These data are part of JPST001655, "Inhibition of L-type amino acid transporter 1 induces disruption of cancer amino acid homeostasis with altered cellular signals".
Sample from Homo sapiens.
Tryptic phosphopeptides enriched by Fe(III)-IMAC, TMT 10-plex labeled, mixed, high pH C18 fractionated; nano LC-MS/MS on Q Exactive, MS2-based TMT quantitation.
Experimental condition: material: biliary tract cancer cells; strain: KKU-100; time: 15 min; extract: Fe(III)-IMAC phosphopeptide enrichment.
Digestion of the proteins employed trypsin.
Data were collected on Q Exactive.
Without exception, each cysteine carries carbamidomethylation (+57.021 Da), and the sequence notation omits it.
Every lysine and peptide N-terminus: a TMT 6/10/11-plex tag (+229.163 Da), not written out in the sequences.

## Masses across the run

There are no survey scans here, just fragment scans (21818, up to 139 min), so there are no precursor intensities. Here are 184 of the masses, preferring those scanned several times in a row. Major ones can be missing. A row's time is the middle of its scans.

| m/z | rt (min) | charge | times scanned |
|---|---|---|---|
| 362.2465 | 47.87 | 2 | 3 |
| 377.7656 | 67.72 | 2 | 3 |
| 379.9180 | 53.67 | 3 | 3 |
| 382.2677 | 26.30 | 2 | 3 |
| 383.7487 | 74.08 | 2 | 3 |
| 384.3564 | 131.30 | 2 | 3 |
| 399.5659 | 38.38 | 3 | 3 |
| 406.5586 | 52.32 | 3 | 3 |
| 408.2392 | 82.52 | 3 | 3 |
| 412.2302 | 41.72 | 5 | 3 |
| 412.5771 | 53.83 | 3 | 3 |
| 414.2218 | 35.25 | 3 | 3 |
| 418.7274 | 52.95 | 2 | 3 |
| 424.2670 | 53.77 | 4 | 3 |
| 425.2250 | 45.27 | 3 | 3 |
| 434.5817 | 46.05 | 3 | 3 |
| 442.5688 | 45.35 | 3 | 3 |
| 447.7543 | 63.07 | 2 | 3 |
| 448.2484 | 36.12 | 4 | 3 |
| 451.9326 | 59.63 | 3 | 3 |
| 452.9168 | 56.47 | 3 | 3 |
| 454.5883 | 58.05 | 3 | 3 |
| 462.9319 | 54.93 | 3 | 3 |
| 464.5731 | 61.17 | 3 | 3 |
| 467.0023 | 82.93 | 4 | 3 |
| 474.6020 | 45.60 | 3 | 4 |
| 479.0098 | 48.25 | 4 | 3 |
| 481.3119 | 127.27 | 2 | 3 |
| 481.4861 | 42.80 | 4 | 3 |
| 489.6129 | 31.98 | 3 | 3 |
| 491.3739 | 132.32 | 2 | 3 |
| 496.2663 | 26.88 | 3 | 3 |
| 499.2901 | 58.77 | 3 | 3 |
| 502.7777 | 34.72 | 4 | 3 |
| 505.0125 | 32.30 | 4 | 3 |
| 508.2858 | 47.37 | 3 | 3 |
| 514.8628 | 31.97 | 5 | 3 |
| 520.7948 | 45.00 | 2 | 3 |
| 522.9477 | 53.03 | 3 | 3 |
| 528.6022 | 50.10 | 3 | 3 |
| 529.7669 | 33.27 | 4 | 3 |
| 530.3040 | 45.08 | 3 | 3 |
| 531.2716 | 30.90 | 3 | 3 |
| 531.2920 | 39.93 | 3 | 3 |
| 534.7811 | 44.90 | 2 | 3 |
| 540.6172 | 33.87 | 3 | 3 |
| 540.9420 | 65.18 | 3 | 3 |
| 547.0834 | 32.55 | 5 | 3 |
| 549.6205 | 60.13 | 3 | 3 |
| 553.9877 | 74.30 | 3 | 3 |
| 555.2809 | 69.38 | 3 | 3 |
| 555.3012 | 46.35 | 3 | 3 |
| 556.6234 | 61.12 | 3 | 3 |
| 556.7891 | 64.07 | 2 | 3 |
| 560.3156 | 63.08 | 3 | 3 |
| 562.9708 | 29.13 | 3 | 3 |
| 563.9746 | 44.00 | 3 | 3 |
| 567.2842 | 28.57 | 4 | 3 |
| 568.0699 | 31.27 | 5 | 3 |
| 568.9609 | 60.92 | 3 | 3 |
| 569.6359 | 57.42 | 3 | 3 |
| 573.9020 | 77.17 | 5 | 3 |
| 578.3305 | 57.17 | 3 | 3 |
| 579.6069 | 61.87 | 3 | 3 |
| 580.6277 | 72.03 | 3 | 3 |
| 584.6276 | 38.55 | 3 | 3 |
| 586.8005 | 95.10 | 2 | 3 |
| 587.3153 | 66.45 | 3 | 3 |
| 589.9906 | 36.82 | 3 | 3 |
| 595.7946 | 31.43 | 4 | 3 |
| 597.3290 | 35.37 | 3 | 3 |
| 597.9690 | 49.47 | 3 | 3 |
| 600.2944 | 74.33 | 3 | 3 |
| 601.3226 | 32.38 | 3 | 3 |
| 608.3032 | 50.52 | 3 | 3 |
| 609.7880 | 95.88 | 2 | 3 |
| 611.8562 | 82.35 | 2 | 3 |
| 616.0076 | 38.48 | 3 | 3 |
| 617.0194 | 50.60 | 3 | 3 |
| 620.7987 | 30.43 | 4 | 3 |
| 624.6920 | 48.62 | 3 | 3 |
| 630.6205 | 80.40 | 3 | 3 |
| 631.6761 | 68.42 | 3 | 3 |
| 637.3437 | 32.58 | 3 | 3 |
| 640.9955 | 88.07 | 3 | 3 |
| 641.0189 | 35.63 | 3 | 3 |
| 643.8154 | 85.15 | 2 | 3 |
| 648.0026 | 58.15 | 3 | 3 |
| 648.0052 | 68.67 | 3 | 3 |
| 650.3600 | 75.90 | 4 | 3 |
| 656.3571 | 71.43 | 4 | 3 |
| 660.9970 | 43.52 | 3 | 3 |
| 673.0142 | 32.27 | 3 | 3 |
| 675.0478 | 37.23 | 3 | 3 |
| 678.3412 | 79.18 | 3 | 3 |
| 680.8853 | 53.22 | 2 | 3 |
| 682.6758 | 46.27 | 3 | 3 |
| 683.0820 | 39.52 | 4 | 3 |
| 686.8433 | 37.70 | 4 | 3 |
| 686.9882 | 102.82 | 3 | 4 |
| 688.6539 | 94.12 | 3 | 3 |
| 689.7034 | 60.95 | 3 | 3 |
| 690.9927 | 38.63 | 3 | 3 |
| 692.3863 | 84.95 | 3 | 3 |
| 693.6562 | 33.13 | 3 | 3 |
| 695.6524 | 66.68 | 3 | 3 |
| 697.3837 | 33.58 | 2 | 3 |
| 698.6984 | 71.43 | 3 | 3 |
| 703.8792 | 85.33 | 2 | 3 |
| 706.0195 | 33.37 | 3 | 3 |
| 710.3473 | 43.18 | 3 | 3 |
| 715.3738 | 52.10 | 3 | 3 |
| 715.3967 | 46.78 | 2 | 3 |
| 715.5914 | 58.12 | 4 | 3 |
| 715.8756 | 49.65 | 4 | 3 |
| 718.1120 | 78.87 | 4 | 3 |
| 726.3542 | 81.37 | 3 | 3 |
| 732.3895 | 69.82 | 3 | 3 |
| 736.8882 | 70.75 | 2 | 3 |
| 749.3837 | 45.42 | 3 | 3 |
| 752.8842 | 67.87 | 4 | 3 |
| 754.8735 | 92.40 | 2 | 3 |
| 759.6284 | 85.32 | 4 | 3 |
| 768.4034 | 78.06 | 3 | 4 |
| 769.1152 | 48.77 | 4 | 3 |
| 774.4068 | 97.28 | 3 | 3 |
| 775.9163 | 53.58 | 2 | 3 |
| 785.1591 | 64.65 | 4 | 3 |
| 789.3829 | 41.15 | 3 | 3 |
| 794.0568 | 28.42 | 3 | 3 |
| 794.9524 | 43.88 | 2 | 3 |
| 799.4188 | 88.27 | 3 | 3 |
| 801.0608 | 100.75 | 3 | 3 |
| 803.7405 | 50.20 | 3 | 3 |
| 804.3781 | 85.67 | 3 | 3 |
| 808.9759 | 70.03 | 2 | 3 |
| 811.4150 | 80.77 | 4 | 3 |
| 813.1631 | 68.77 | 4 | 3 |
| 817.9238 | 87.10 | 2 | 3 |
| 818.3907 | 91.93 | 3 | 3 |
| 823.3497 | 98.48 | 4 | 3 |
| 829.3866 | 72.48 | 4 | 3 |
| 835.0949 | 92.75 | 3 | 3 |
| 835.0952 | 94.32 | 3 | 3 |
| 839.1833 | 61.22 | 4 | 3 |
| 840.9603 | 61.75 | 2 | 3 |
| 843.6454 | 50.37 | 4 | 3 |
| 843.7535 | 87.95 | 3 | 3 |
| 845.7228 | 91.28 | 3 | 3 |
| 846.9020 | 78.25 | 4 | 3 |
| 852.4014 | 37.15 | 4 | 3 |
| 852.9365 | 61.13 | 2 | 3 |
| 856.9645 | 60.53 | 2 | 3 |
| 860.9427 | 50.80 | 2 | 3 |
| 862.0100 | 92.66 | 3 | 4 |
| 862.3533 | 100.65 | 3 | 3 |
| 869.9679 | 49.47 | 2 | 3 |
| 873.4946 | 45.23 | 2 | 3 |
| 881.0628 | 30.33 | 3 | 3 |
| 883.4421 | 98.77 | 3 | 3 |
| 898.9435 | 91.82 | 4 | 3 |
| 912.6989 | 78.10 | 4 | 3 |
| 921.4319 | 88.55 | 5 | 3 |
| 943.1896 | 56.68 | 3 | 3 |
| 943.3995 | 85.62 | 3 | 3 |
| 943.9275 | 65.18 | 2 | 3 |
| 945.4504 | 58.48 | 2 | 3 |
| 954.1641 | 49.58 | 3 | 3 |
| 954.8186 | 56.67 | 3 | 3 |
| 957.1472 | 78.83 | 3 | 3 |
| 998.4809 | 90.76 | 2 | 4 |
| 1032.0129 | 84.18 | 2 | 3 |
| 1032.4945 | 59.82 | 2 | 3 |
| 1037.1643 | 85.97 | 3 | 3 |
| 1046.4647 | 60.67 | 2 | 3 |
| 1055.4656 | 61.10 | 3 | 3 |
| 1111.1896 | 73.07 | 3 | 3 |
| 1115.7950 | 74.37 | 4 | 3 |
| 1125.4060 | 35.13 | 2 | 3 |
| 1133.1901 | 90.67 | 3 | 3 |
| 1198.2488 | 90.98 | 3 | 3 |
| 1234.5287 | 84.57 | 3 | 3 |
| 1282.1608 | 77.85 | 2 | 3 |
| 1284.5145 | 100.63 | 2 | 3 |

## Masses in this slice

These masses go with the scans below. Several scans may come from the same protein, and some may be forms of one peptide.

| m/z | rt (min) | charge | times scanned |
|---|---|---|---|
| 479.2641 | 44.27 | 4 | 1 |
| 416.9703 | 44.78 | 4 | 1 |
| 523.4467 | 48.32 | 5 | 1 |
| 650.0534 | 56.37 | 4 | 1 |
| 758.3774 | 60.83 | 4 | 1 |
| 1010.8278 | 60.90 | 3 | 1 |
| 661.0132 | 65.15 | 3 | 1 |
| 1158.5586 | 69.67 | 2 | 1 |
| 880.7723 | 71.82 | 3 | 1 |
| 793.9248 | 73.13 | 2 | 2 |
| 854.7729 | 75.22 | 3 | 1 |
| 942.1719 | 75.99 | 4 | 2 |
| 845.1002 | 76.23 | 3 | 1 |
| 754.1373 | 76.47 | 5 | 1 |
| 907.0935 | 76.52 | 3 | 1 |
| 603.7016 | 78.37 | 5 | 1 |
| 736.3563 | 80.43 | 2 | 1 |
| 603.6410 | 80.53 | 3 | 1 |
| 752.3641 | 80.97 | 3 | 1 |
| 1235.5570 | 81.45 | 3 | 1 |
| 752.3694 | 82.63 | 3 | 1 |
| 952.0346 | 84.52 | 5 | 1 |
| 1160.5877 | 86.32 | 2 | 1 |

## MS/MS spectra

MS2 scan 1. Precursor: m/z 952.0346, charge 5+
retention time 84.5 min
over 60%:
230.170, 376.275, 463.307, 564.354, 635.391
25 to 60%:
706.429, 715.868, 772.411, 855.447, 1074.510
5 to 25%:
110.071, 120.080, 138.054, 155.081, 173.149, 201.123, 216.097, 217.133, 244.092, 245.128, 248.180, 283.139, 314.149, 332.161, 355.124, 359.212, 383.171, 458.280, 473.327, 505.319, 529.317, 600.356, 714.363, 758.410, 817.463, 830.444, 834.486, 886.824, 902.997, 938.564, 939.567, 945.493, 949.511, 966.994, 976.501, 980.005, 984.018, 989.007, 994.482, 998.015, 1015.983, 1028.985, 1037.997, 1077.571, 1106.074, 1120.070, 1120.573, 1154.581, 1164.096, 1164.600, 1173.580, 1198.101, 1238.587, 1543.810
Marked peaks: no assignments
Likeliest peptide: unknown

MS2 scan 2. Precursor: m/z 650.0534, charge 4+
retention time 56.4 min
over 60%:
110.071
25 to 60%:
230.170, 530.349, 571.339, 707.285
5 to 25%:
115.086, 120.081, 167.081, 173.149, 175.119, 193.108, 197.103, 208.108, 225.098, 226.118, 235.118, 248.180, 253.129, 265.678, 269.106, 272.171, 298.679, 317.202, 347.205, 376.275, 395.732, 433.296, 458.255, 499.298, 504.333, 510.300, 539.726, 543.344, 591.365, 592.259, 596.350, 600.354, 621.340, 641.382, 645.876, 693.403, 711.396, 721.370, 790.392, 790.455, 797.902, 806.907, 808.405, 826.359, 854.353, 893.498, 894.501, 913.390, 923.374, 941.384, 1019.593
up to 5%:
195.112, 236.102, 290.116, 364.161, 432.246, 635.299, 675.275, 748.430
Marked peaks: 175.12 = y1 | 272.17 = y2 | 317.20 = b1 | 592.26 = b3 | 707.29 = b4 | 854.35 = b5 | 941.38 = b6 | 539.73 = b7^2 | 1019.59 = y7-98 | 510.30 = y7-98^2 | 645.88 = y10-98^2 | 711.40 = y11-98^2 | 923.37 = b6-18 | 675.28 = b10-18^2 | 826.36 = a5 | 913.39 = a6 | 197.10 = internal SH-28 | 225.10 = internal SH | 235.12 = internal PH | 269.11 = internal HM | 290.12 = internal MGT | 110.07 = immonium H | 120.08 = immonium F | 230.17 = cleaved tag
Likeliest peptide: SCDDFSHMGTLPHSKS[+79.9663]PR
Chance of being right: 80%
Alternative assignments: SCDDFSHMGTLPHS[+79.9663]KSPR, probability 20%
The site of the modification is ambiguous.
Protein: Breast cancer anti-estrogen resistance protein 3 (BCAR3, O75815)

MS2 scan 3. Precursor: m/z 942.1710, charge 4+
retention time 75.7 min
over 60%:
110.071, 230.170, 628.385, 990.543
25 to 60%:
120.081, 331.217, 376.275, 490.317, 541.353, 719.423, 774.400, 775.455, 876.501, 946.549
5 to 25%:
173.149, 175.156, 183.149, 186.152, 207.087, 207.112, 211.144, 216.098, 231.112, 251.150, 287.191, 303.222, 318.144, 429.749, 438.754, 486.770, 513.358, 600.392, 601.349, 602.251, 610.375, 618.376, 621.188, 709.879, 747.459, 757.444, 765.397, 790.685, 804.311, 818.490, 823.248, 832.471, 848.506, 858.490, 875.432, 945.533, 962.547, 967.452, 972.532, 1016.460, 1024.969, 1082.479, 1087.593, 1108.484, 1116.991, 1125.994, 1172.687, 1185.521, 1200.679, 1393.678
Marked peaks: 376.28 = y1 | 490.32 = y2 | 618.38 = y3 | 719.42 = y4 | 818.49 = y5 | 946.55 = y7 | 709.88 = y11^2 | 774.40 = y12^2 | 875.43 = y14^2 | 331.22 = b1 | 541.35 = b3 | 628.39 = b4 | 775.46 = b5 | 876.50 = b6 | 990.54 = b7 | 1087.59 = b8 | 1200.68 = b9 | 601.35 = y3-17 | 765.40 = y12-18^2 | 967.45 = y16-98^2 | 1024.97 = y17-98^2 | 1082.48 = y18-98^2 | 610.38 = b4-18 | 757.44 = b5-18 | 858.49 = b6-18 | 972.53 = b7-18 | 303.22 = a1 | 513.36 = a3 | 600.39 = a4 | 747.46 = a5 | 848.51 = a6 | 962.55 = a7 | 1172.69 = a9 | 183.15 = internal PL-28 | 211.14 = internal PL | 216.10 = internal TN | 251.15 = internal LH | 110.07 = immonium H | 120.08 = immonium F | 230.17 = cleaved tag
Likeliest peptide: TPLSFTNPLHS[+79.9663]DDS[+79.9663]DSDERNSDGAVTQNK
Chance of being right: 90%
Alternative assignments: TPLSFTNPLHS[+79.9663]DDSDS[+79.9663]DERNSDGAVTQNK, probability 5%
The site of the modification is ambiguous.
Protein: Tyrosine-protein phosphatase non-receptor type 12 (PTPN12, Q05209)

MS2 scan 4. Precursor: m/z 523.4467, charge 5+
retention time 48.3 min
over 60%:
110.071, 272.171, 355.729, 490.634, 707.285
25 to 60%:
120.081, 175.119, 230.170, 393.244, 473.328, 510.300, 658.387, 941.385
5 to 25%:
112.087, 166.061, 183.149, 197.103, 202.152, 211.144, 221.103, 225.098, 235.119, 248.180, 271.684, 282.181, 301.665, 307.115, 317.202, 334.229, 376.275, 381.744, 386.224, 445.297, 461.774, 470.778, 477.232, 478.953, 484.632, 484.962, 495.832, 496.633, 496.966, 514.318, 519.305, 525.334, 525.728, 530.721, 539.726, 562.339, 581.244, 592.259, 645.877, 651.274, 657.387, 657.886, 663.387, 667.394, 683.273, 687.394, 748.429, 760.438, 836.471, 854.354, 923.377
Marked peaks: 175.12 = y1 | 272.17 = y2 | 317.20 = b1 | 477.23 = b2 | 592.26 = b3 | 707.29 = b4 | 854.35 = b5 | 941.39 = b6 | 539.73 = b7^2 | 393.24 = y5-98^2 | 461.77 = y6-98^2 | 510.30 = y7-98^2 | 645.88 = y10-98^2 | 923.38 = b6-18 | 530.72 = b7-18^2 | 683.27 = b10-18^2 | 183.15 = internal LP-28 | 197.10 = internal SH-28 | 211.14 = internal LP | 225.10 = internal SH | 235.12 = internal PH | 445.30 = internal SK | 110.07 = immonium H | 112.09 = immonium R-17 | 120.08 = immonium F | 230.17 = cleaved tag
Likeliest peptide: SCDDFSHM[+15.9949]GTLPHSKS[+79.9663]PR
Chance of being right: 85%
Alternative assignments: SCDDFSHM[+15.9949]GTLPHS[+79.9663]KSPR, probability 10%
The site of the modification is ambiguous.
Protein: Breast cancer anti-estrogen resistance protein 3 (BCAR3, O75815)

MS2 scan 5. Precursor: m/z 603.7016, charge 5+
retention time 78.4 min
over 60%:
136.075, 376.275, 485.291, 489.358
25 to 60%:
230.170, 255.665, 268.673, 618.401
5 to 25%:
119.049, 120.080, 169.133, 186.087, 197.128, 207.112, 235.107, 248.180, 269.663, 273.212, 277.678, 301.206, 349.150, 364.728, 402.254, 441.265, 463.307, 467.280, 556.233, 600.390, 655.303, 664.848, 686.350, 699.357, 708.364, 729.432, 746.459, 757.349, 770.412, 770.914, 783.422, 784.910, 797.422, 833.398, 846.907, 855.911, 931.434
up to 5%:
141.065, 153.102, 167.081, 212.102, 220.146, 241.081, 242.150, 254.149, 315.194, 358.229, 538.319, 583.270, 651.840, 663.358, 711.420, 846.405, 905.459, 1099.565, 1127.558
Marked peaks: 376.28 = y1 | 489.36 = y2 | 618.40 = y3 | 746.46 = y4 | 301.21 = b1 | 402.25 = b2 | 583.27 = b3 | 600.39 = y3-18 | 729.43 = y4-17 | 364.73 = y4-18^2 | 485.29 = b3-98 | 757.35 = b12-98^2 | 273.21 = a1 | 169.13 = internal PV-28 | 186.09 = internal QG | 197.13 = internal PV | 207.11 = internal YA-28 | 212.10 = internal PN | 235.11 = internal YA | 242.15 = internal LQ | 349.15 = internal YAN | 136.08 = immonium Y | 230.17 = cleaved tag
Likeliest peptide: ATT[+79.9663]PPNQGRPDS[+79.9663]PVYANLQELK
Chance of being right: 85%
Alternative assignments: other, probability 15%
Protein: Rho GTPase-activating protein 12 (ARHGAP12, Q8IWW6)

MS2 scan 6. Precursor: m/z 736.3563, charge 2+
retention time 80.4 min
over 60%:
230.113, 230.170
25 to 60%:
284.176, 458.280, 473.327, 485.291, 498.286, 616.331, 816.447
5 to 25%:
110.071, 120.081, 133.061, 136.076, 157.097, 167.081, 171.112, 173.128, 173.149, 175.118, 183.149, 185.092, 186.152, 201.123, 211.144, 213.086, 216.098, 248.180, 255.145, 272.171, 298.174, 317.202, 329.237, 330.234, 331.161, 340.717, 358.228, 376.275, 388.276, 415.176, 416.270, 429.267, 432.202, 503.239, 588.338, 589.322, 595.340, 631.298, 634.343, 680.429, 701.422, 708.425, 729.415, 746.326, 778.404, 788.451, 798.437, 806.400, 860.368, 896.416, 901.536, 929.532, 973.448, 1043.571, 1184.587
Marked peaks: 133.06 = y1 | 230.11 = y2 | 331.16 = y3 | 317.20 = b1 | 416.27 = b2 | 213.09 = y2-17 | 485.29 = b3-98 | 616.33 = b4-98 | 729.42 = b5-98 | 816.45 = b6-98 | 896.42 = b6-18 | 929.53 = b7-98 | 1043.57 = b8-98 | 388.28 = a2 | 230.17 = cleaved tag
Likeliest peptide: SVS[+79.9663]MLSLNTPN
Chance of being right: 95%
Alternative assignments: SVSMLS[+79.9663]LNTPN, probability 5%
The site of the modification is ambiguous.
Protein: Protein ECT2 (ECT2, Q9H8V3)

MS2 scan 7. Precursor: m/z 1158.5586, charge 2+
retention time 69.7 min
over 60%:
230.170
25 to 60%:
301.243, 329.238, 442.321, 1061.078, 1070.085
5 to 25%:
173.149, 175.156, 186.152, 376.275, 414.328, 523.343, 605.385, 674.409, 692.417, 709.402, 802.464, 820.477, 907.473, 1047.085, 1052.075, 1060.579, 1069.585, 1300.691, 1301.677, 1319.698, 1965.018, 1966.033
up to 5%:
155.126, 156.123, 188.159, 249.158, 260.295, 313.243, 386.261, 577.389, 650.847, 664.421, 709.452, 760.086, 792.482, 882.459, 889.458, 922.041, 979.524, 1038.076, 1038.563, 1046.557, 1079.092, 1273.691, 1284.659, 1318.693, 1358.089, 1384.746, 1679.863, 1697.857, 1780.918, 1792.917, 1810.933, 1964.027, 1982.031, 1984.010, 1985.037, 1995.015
Marked peaks: 376.28 = y1 | 523.34 = y2 | 709.40 = y4 | 329.24 = b1 | 442.32 = b2 | 605.39 = b3 | 692.42 = b4 | 820.48 = b5 | 907.47 = y6-98 | 674.41 = b4-18 | 802.46 = b5-18 | 301.24 = a1 | 414.33 = a2 | 577.39 = a3 | 664.42 = a4 | 792.48 = a5 | 230.17 = cleaved tag
Likeliest peptide: VIYSQPS[+79.9663]ARS[+79.9663]EGEFK
Chance of being right: 90%
Alternative assignments: VIYS[+79.9663]QPSARS[+79.9663]EGEFK, probability 10%
The site of the modification is ambiguous.
Protein: Junctional adhesion molecule A (F11R, Q9Y624)

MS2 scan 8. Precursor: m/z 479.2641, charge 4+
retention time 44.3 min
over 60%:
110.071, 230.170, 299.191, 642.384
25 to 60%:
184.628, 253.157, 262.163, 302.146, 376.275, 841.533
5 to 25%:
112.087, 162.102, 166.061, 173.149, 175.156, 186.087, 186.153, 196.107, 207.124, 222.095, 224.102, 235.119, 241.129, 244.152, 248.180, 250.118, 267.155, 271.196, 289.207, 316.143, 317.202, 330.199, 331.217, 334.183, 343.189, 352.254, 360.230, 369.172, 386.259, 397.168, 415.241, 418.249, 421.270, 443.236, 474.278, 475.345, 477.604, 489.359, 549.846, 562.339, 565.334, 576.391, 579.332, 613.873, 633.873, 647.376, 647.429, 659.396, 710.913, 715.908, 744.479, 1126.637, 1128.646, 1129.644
Marked peaks: 376.28 = y1 | 489.36 = y2 | 576.39 = y3 | 647.43 = y4 | 744.48 = y5 | 841.53 = y6 | 421.27 = y6^2 | 549.85 = y8^2 | 613.87 = y9^2 | 642.38 = y10^2 | 710.91 = y11^2 | 474.28 = y11^3 | 397.17 = b1 | 316.14 = b3^2 | 633.87 = y10-17^2 | 267.16 = b3-98^2 | 369.17 = a1 | 443.24 = internal GQTR | 110.07 = immonium H | 112.09 = immonium R-17 | 230.17 = cleaved tag
Likeliest peptide: S[+79.9663]PHGQTRPPASLK
Chance of being right: 99%
Protein: Protein ECT2 (ECT2, Q9H8V3)

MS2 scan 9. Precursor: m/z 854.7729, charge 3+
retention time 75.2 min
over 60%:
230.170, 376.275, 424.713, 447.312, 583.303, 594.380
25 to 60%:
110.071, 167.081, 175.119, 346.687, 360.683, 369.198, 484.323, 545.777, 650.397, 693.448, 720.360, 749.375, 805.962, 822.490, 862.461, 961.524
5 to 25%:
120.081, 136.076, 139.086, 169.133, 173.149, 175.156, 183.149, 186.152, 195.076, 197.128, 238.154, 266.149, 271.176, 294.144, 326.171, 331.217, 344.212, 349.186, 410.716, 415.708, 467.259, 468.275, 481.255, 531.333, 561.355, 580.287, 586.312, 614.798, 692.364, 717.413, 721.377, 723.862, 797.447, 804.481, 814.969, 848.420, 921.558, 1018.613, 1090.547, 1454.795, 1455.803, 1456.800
Marked peaks: 376.28 = y1 | 447.31 = y2 | 594.38 = y3 | 693.45 = y4 | 822.49 = y5 | 921.56 = y6 | 1018.61 = y7 | 331.22 = b1 | 468.28 = b2 | 583.30 = b3 | 720.36 = b4 | 360.68 = b4^2 | 848.42 = b5 | 424.71 = b5^2 | 481.26 = b6^2 | 1090.55 = b7 | 545.78 = b7^2 | 804.48 = y5-18 | 415.71 = b5-18^2 | 580.29 = b8-98^2 | 723.86 = b11-98^2 | 692.36 = a4 | 169.13 = internal PV-28 | 197.13 = internal PV | 326.17 = internal PVE | 110.07 = immonium H | 120.08 = immonium F | 230.17 = cleaved tag
Likeliest peptide: THDHQLES[+79.9663]SLSPVEVFAK
Chance of being right: 85%
Alternative assignments: THDHQLESSLS[+79.9663]PVEVFAK, probability 10%
The site of the modification is ambiguous.
Protein: Kinetochore-associated protein DSN1 homolog (DSN1, Q9H410)

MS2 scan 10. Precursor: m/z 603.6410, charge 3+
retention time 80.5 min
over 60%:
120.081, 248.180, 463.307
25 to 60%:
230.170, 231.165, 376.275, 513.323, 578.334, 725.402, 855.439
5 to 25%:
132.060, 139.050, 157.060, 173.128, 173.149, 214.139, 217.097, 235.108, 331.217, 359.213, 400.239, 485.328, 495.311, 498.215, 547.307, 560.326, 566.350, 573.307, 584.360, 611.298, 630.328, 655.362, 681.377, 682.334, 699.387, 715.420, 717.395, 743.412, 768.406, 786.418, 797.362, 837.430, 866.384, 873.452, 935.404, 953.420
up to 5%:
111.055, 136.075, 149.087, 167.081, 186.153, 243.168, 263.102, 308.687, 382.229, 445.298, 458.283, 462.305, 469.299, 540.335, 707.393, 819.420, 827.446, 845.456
Marked peaks: 376.28 = y1 | 463.31 = y2 | 578.33 = y3 | 725.40 = y4 | 331.22 = b1 | 498.22 = b2 | 611.30 = b3 | 682.33 = b4 | 797.36 = b5 | 445.30 = y2-18 | 560.33 = y3-18 | 707.39 = y4-18 | 400.24 = b2-98 | 513.32 = b3-98 | 584.36 = b4-98 | 699.39 = b5-98 | 786.42 = b6-98 | 866.38 = b6-18 | 873.45 = b7-98 | 953.42 = b7-18 | 235.11 = internal FD-28 | 263.10 = internal FD | 120.08 = immonium F | 230.17 = cleaved tag
Likeliest peptide: TS[+79.9663]LADSSIFDSK
Chance of being right: 99%
Protein: Protein ECT2 (ECT2, Q9H8V3)

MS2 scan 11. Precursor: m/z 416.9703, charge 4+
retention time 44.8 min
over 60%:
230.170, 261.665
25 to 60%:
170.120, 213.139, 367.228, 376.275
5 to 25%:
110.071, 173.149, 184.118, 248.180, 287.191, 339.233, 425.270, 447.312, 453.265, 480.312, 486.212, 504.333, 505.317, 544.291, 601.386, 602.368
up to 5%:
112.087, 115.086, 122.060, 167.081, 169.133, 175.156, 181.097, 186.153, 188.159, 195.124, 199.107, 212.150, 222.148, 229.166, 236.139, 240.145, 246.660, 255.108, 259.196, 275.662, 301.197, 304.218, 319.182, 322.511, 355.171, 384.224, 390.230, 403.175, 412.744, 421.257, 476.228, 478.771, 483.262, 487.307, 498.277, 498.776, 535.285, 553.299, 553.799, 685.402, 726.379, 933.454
Marked peaks: 376.28 = y1 | 505.32 = y2 | 602.37 = y3 | 367.23 = b1 | 184.12 = b1^2 | 480.31 = b2 | 726.38 = b4 | 355.17 = b6^3 | 487.31 = y2-18 | 685.40 = y4-98 | 421.26 = y5-98^2 | 478.77 = y6-98^2 | 544.29 = y7-98^2 | 483.26 = b6-98^2 | 339.23 = a1 | 403.18 = internal MDR | 110.07 = immonium H | 112.09 = immonium R-17 | 230.17 = cleaved tag
Likeliest peptide: HIMDRT[+79.9663]PEK
Chance of being right: 99%
Protein: Breast cancer anti-estrogen resistance protein 3 (BCAR3, O75815)

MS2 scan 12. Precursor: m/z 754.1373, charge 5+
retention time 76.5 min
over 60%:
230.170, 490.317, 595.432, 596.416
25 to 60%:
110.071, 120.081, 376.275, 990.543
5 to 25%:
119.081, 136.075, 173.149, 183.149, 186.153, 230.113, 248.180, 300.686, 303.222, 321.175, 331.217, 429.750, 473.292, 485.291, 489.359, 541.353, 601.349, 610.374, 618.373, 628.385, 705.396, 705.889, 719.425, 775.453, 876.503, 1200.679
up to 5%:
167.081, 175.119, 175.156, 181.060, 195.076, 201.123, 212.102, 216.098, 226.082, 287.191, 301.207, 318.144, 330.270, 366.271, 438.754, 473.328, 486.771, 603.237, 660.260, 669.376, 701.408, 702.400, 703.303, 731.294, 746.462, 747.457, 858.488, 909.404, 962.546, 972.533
Marked peaks: 376.28 = y1 | 490.32 = y2 | 618.37 = y3 | 719.43 = y4 | 331.22 = b1 | 541.35 = b3 | 628.39 = b4 | 775.45 = b5 | 876.50 = b6 | 990.54 = b7 | 1200.68 = b9 | 669.38 = b10^2 | 473.29 = y2-17 | 601.35 = y3-17 | 701.41 = y4-18 | 702.40 = y4-17 | 610.37 = b4-18 | 858.49 = b6-18 | 972.53 = b7-18 | 303.22 = a1 | 747.46 = a5 | 962.55 = a7 | 201.12 = internal LS | 212.10 = internal NP | 216.10 = internal TN | 230.11 = internal TQ | 110.07 = immonium H | 120.08 = immonium F | 230.17 = cleaved tag
Likeliest peptide: TPLSFTNPLHS[+79.9663]DDS[+79.9663]DSDERNSDGAVTQNK via the M+1 peak
Chance of being right: 15%
Alternative assignments: TPLSFTNPLHS[+79.9663]DDSDS[+79.9663]DERNSDGAVTQNK via the M+1 peak, probability 15%; TPLSFTNPLHS[+79.9663]DDSDSDERNS[+79.9663]DGAVTQNK via the M+1 peak, probability 15%; TPLSFTNPLHSDDS[+79.9663]DSDERNS[+79.9663]DGAVTQNK via the M+1 peak, probability 15%; other, probability 40%
The site of the modification is ambiguous.
Protein: Tyrosine-protein phosphatase non-receptor type 12 (PTPN12, Q05209), if the peptide is right

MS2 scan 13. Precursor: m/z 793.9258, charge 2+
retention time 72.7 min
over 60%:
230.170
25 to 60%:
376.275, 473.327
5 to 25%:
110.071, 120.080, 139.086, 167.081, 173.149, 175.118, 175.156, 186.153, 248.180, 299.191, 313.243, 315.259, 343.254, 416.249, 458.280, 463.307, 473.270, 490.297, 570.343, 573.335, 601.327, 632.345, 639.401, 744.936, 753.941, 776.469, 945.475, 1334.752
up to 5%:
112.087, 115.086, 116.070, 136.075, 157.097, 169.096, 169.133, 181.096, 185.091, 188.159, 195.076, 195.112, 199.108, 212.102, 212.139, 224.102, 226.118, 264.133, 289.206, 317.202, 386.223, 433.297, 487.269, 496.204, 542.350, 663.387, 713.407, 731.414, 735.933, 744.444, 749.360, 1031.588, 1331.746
Marked peaks: 376.28 = y1 | 463.31 = y2 | 663.39 = y4 | 776.47 = y5 | 317.20 = b1 | 487.27 = y7-17^2 | 713.41 = b5-98 | 289.21 = a1 | 744.94 = prec-98^2 | 230.17 = cleaved tag
Likeliest peptide: SIS[+79.9663]VDLAESK
Chance of being right: 75%
Alternative assignments: S[+79.9663]ISVDLAESK, probability 5%; other, probability 20%
The site of the modification is ambiguous.
Protein: Kinetochore-associated protein DSN1 homolog (DSN1, Q9H410)

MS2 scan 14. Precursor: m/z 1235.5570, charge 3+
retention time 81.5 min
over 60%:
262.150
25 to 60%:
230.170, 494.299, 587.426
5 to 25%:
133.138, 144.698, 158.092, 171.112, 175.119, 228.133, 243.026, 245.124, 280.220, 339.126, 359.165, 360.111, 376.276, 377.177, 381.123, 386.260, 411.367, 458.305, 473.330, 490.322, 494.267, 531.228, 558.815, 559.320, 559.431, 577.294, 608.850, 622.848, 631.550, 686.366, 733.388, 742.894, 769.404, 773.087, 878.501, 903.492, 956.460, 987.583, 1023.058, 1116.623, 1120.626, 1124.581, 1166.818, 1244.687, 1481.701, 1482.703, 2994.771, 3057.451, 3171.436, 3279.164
Marked peaks: no assignments
Likeliest peptide: no peptide assigned

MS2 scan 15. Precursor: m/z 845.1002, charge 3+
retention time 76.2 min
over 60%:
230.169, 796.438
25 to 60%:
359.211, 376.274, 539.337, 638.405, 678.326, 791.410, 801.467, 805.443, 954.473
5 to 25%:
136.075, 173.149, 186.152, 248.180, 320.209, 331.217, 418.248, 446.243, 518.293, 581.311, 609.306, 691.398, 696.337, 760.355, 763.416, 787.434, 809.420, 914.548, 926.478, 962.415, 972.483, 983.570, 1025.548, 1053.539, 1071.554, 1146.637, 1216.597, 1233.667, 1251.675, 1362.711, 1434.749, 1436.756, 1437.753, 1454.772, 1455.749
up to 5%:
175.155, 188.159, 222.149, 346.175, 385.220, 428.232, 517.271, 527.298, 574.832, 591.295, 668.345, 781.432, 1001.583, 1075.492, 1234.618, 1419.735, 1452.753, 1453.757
Marked peaks: 517.27 = y5 | 760.36 = y7 | 962.42 = y9 | 1075.49 = y10 | 222.15 = b2^2 | 320.21 = b4-98^2 | 518.29 = b8-98^2 | 574.83 = b9-98^2 | 230.17 = cleaved tag
Likeliest peptide: GRLT[+79.9663]PSPDIIVLSDNEASSPR
Chance of being right: 85%
Alternative assignments: other, probability 15%
Protein: Transcriptional repressor p66-beta (GATAD2B, Q8WXI9)

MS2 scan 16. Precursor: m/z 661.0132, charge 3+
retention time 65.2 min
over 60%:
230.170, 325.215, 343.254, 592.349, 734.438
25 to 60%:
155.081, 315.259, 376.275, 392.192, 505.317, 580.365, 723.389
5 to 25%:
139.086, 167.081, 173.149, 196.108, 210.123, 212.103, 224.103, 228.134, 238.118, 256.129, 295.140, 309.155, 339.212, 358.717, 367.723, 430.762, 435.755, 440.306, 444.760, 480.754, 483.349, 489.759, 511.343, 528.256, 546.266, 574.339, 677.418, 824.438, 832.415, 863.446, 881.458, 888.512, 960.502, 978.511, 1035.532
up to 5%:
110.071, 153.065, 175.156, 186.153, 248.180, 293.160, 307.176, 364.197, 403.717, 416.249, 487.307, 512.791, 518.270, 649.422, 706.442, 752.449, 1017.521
Marked peaks: no assignments
Likeliest peptide: none found

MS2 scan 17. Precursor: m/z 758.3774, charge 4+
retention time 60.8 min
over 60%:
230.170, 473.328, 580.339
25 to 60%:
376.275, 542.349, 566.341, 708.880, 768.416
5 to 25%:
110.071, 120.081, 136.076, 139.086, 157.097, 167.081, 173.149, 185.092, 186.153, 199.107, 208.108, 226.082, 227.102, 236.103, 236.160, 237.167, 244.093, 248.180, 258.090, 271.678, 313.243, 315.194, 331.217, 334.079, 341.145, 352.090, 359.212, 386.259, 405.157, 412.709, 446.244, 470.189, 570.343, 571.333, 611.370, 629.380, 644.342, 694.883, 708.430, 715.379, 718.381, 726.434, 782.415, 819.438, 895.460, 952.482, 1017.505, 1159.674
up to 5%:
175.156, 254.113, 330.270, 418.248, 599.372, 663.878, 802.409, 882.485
Marked peaks: 376.28 = y1 | 473.33 = y2 | 237.17 = y2^2 | 412.71 = y5^2 | 359.21 = b1 | 446.24 = b2 | 644.34 = b4 | 715.38 = b5 | 802.41 = b6 | 1159.67 = b7 | 580.34 = b7^2 | 708.88 = b9^2 | 782.42 = b10^2 | 895.46 = b12^2 | 952.48 = b13^2 | 542.35 = y3-98 | 271.68 = y3-98^2 | 629.38 = y4-98 | 315.19 = y4-98^2 | 726.43 = y5-98 | 571.33 = b7-18^2 | 331.22 = a1 | 418.25 = a2 | 157.10 = internal SP-28 | 167.08 = internal SP-18 | 185.09 = internal SP | 199.11 = internal PT | 226.08 = internal EN-18 | 227.10 = internal PE | 244.09 = internal EN | 258.09 = internal PC | 334.08 = internal PSS[+79.9663]-18 | 341.15 = internal PEN | 352.09 = internal PSS[+79.9663] | 405.16 = internal PCF | 470.19 = internal PENE | 120.08 = immonium F | 230.17 = cleaved tag
Likeliest peptide: ESPTASKPCFPENESSPSS[+79.9663]PK
Chance of being right: 99%
Protein: Rho GTPase-activating protein 12 (ARHGAP12, Q8IWW6)

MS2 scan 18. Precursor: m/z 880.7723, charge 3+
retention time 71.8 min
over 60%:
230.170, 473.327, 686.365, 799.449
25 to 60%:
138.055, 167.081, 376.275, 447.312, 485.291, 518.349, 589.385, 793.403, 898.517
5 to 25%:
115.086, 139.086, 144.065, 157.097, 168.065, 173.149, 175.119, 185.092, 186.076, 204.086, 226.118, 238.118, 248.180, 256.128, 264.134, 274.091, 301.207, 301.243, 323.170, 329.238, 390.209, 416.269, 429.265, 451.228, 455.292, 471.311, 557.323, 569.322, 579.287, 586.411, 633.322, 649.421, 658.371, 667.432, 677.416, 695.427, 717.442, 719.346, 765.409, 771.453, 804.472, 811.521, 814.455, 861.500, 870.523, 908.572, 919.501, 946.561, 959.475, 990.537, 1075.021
Marked peaks: 376.28 = y1 | 447.31 = y2 | 518.35 = y3 | 589.39 = y4 | 717.44 = y5 | 804.47 = y6 | 329.24 = b1 | 416.27 = b2 | 793.40 = b5 | 485.29 = b3-98 | 695.43 = b5-98 | 959.48 = b7-18 | 301.24 = a1 | 765.41 = a5 | 238.12 = internal PSA-18 | 256.13 = internal PSA | 230.17 = cleaved tag
Likeliest peptide: VSS[+79.9663]PLPSPSAMTDAANSQAAAK via the M+1 peak
Chance of being right: 85%
Alternative assignments: other, probability 15%
Protein: Transcriptional repressor p66-beta (GATAD2B, Q8WXI9)

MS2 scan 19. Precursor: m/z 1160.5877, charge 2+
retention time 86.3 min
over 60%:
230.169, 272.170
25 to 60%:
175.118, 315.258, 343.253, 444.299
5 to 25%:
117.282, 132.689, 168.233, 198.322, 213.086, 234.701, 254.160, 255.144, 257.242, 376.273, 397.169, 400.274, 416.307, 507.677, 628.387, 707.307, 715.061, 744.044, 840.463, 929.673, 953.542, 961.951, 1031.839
Marked peaks: 175.12 = y1 | 272.17 = y2 | 343.25 = b1 | 444.30 = b2 | 628.39 = b4 | 840.46 = b6 | 953.54 = b7 | 254.16 = y2-18 | 255.14 = y2-17 | 315.26 = a1 | 416.31 = a2 | 213.09 = internal PD | 397.17 = internal PSPD | 230.17 = cleaved tag
Likeliest peptide: LTPSPDIIVLSDNEASS[+79.9663]PR
Chance of being right: 75%
Alternative assignments: LTPSPDIIVLS[+79.9663]DNEASSPR, probability 10%; other, probability 15%
The site of the modification is ambiguous.
Protein: Transcriptional repressor p66-beta (GATAD2B, Q8WXI9)

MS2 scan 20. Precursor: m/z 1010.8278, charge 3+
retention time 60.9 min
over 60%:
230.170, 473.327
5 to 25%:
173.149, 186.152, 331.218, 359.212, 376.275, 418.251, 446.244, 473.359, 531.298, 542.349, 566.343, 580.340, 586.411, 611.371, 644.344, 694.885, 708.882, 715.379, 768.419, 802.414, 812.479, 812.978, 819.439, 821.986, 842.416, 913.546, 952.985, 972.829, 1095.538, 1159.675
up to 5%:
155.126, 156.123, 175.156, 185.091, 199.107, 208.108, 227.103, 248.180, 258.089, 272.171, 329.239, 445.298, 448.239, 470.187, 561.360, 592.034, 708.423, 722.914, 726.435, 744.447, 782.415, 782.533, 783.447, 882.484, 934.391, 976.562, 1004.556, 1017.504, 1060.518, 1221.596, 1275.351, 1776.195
Same neutral mass as scan 17, in a different charge state and at about the same time. A modification may sit on another residue here, which would move the fragments between the two sites. Recurring here: scan 17's b5, b6, b7, b7^2, b9^2, b10^2, y1 and y2.
Marked peaks: 376.28 = y1 | 473.33 = y2 | 744.45 = y5 | 359.21 = b1 | 446.24 = b2 | 644.34 = b4 | 715.38 = b5 | 802.41 = b6 | 1159.68 = b7 | 580.34 = b7^2 | 708.88 = b9^2 | 782.42 = b10^2 | 1060.52 = b15^2 | 542.35 = y3-18 | 272.17 = y3-17^2 | 726.44 = y5-18 | 331.22 = a1 | 418.25 = a2 | 185.09 = internal SP | 199.11 = internal PT | 227.10 = internal PE | 258.09 = internal PC | 445.30 = internal SK | 470.19 = internal PENE | 230.17 = cleaved tag
Likeliest peptide: ESPTASKPCFPENESS[+79.9663]PSSPK
Chance of being right: 65%
Alternative assignments: ESPTASKPCFPENESSPSS[+79.9663]PK, probability 25%; ESPTASKPCFPENES[+79.9663]SPSSPK, probability 5%
The site of the modification is ambiguous.
Protein: Rho GTPase-activating protein 12 (ARHGAP12, Q8IWW6)

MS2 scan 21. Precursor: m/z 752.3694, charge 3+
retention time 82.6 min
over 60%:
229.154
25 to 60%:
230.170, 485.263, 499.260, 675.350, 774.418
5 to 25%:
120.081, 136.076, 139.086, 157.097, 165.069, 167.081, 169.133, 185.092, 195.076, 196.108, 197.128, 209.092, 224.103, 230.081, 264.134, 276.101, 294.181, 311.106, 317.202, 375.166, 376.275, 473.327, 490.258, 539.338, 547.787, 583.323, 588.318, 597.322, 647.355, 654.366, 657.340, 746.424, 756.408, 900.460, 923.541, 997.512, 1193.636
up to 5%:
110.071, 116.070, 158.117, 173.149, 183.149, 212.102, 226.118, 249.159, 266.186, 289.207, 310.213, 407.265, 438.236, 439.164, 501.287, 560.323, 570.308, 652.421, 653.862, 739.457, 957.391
Marked peaks: 229.15 = y2 | 317.20 = b1 | 501.29 = b3 | 588.32 = b4 | 675.35 = b5 | 774.42 = b6 | 570.31 = b4-18 | 657.34 = b5-18 | 756.41 = b6-18 | 900.46 = b8-98 | 997.51 = b9-98 | 1193.64 = b11-98 | 289.21 = a1 | 560.32 = a4 | 647.36 = a5 | 746.42 = a6 | 294.18 = internal PPV | 310.21 = internal PVL | 407.27 = internal PPVL | 439.16 = internal YM[+15.9949]Q | 136.08 = immonium Y | 230.17 = cleaved tag
Likeliest peptide: SPSSSVGS[+79.9663]PPVLYM[+15.9949]QPSPL
Chance of being right: 99%
Protein: RNA polymerase I-specific transcription initiation factor RRN3 (RRN3, Q9NYV6)

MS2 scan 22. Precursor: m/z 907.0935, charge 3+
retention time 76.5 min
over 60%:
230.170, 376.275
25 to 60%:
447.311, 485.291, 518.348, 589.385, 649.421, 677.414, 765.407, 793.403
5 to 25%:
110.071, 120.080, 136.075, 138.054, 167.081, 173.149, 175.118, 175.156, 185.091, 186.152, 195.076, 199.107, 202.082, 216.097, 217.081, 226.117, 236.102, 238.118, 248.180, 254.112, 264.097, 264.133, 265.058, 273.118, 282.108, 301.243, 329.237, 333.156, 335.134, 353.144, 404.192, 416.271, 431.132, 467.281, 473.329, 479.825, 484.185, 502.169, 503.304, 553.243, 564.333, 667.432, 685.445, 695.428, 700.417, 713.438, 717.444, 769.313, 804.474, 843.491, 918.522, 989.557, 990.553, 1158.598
Marked peaks: 376.28 = y1 | 447.31 = y2 | 518.35 = y3 | 589.39 = y4 | 717.44 = y5 | 804.47 = y6 | 918.52 = y7 | 989.56 = y8 | 329.24 = b1 | 416.27 = b2 | 793.40 = b5 | 700.42 = y5-17 | 1158.60 = y10-17 | 485.29 = b3-98 | 695.43 = b5-98 | 301.24 = a1 | 765.41 = a5 | 167.08 = internal PS-18 | 185.09 = internal PS | 202.08 = internal NS | 216.10 = internal SQ | 217.08 = internal TD | 265.06 = internal S[+79.9663]P | 273.12 = internal ANS | 230.17 = cleaved tag | 990.55 = y8 M+1
Likeliest peptide: VSS[+79.9663]PLPS[+79.9663]PSAMTDAANSQAAAK
Chance of being right: 75%
Alternative assignments: VSS[+79.9663]PLPSPS[+79.9663]AMTDAANSQAAAK, probability 5%; other, probability 20%
The site of the modification is ambiguous.
Protein: Transcriptional repressor p66-beta (GATAD2B, Q8WXI9)

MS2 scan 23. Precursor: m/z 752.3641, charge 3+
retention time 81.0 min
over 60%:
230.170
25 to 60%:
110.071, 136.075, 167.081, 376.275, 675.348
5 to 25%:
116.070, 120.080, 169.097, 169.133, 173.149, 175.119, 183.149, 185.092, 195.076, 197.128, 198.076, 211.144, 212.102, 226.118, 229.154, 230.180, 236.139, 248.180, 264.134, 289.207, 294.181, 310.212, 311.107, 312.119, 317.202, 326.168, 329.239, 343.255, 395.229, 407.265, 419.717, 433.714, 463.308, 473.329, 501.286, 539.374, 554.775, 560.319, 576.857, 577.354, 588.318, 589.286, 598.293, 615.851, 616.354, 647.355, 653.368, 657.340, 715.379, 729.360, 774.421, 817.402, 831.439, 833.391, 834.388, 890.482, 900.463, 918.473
The same precursor as scan 21, but 2 min earlier. A modification may sit on another residue here, which would move the fragments between the two sites. Shared peaks include scan 21's b1, b3, b4, b5, b6 and y2.
Marked peaks: 229.15 = y2 | 317.20 = b1 | 501.29 = b3 | 588.32 = b4 | 675.35 = b5 | 774.42 = b6 | 831.44 = b7 | 918.47 = b8 | 211.14 = y2-18 | 395.23 = y4-98 | 833.39 = y7-98 | 657.34 = b5-18 | 900.46 = b8-18 | 289.21 = a1 | 560.32 = a4 | 647.36 = a5 | 890.48 = a8 | 294.18 = internal PPV | 310.21 = internal PVL | 407.27 = internal PPVL | 136.08 = immonium Y | 230.17 = cleaved tag | 834.39 = y7-98 M+1
Likeliest peptide: SPSSSVGSPPVLYM[+15.9949]QPS[+79.9663]PL
Chance of being right: 95%
Protein: RNA polymerase I-specific transcription initiation factor RRN3 (RRN3, Q9NYV6)

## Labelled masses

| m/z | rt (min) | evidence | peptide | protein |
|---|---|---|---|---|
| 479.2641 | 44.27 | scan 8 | S[+79.9663]PHGQTRPPASLK | ECT2 |
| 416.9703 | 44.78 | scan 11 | HIMDRT[+79.9663]PEK | BCAR3 |
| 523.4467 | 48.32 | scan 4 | SCDDFSHM[+15.9949]GTLPHSKS[+79.9663]PR (site uncertain) | BCAR3 |
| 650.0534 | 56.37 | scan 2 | SCDDFSHMGTLPHSKS[+79.9663]PR (site uncertain) | BCAR3 |
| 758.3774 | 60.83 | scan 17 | ESPTASKPCFPENESSPSS[+79.9663]PK | ARHGAP12 |
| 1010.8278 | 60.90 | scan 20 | ESPTASKPCFPENESS[+79.9663]PSSPK (site uncertain) | ARHGAP12 |
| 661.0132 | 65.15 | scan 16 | unassigned | - |
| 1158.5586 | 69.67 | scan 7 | VIYSQPS[+79.9663]ARS[+79.9663]EGEFK (site uncertain) | F11R |
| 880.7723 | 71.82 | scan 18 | VSS[+79.9663]PLPSPSAMTDAANSQAAAK via the M+1 peak | GATAD2B |
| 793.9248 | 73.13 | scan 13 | SIS[+79.9663]VDLAESK (site uncertain) | DSN1 |
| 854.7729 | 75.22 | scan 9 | THDHQLES[+79.9663]SLSPVEVFAK (site uncertain) | DSN1 |
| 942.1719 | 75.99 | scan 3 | TPLSFTNPLHS[+79.9663]DDS[+79.9663]DSDERNSDGAVTQNK (site uncertain) | PTPN12 |
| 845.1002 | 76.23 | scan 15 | GRLT[+79.9663]PSPDIIVLSDNEASSPR | GATAD2B |
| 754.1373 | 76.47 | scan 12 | TPLSFTNPLHS[+79.9663]DDS[+79.9663]DSDERNSDGAVTQNK via the M+1 peak (only a guess) | PTPN12, if the peptide is right |
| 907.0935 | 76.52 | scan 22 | VSS[+79.9663]PLPS[+79.9663]PSAMTDAANSQAAAK (site uncertain) | GATAD2B |
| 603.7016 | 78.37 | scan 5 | ATT[+79.9663]PPNQGRPDS[+79.9663]PVYANLQELK | ARHGAP12 |
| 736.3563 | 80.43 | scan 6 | SVS[+79.9663]MLSLNTPN (site uncertain) | ECT2 |
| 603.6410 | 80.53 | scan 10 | TS[+79.9663]LADSSIFDSK | ECT2 |
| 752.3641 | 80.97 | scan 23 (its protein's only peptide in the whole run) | SPSSSVGSPPVLYM[+15.9949]QPS[+79.9663]PL | RRN3 (rests on one peptide) |
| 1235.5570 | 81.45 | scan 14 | unassigned | - |
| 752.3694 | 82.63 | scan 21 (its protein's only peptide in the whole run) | SPSSSVGS[+79.9663]PPVLYM[+15.9949]QPSPL | RRN3 (rests on one peptide) |
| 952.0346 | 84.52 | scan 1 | unassigned | - |
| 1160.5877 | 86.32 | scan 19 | LTPSPDIIVLSDNEASS[+79.9663]PR (site uncertain) | GATAD2B |

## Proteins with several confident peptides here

- Scans 2, 4 and 11: 2 peptides of Breast cancer anti-estrogen resistance protein 3 (BCAR3, O75815). These scans cover residues 63-80 and 125-133 of its 825 residues.
- Scans 5, 17 and 20: 2 peptides of Rho GTPase-activating protein 12 (ARHGAP12, Q8IWW6). These scans cover residues 229-250 and 433-453 of its 846 residues.
- Scans 6, 8 and 10: 3 peptides of Protein ECT2 (ECT2, Q9H8V3). These scans cover residues 14-25, 365-375 and 716-728 of its 914 residues.
- Scans 9 and 13: 2 peptides of Kinetochore-associated protein DSN1 homolog (DSN1, Q9H410). These scans cover residues 20-37 and 123-132 of its 356 residues.
- Scans 15, 18, 19 and 22: 3 peptides of Transcriptional repressor p66-beta (GATAD2B, Q8WXI9). These scans cover residues 117-137 and 332-353 of its 593 residues.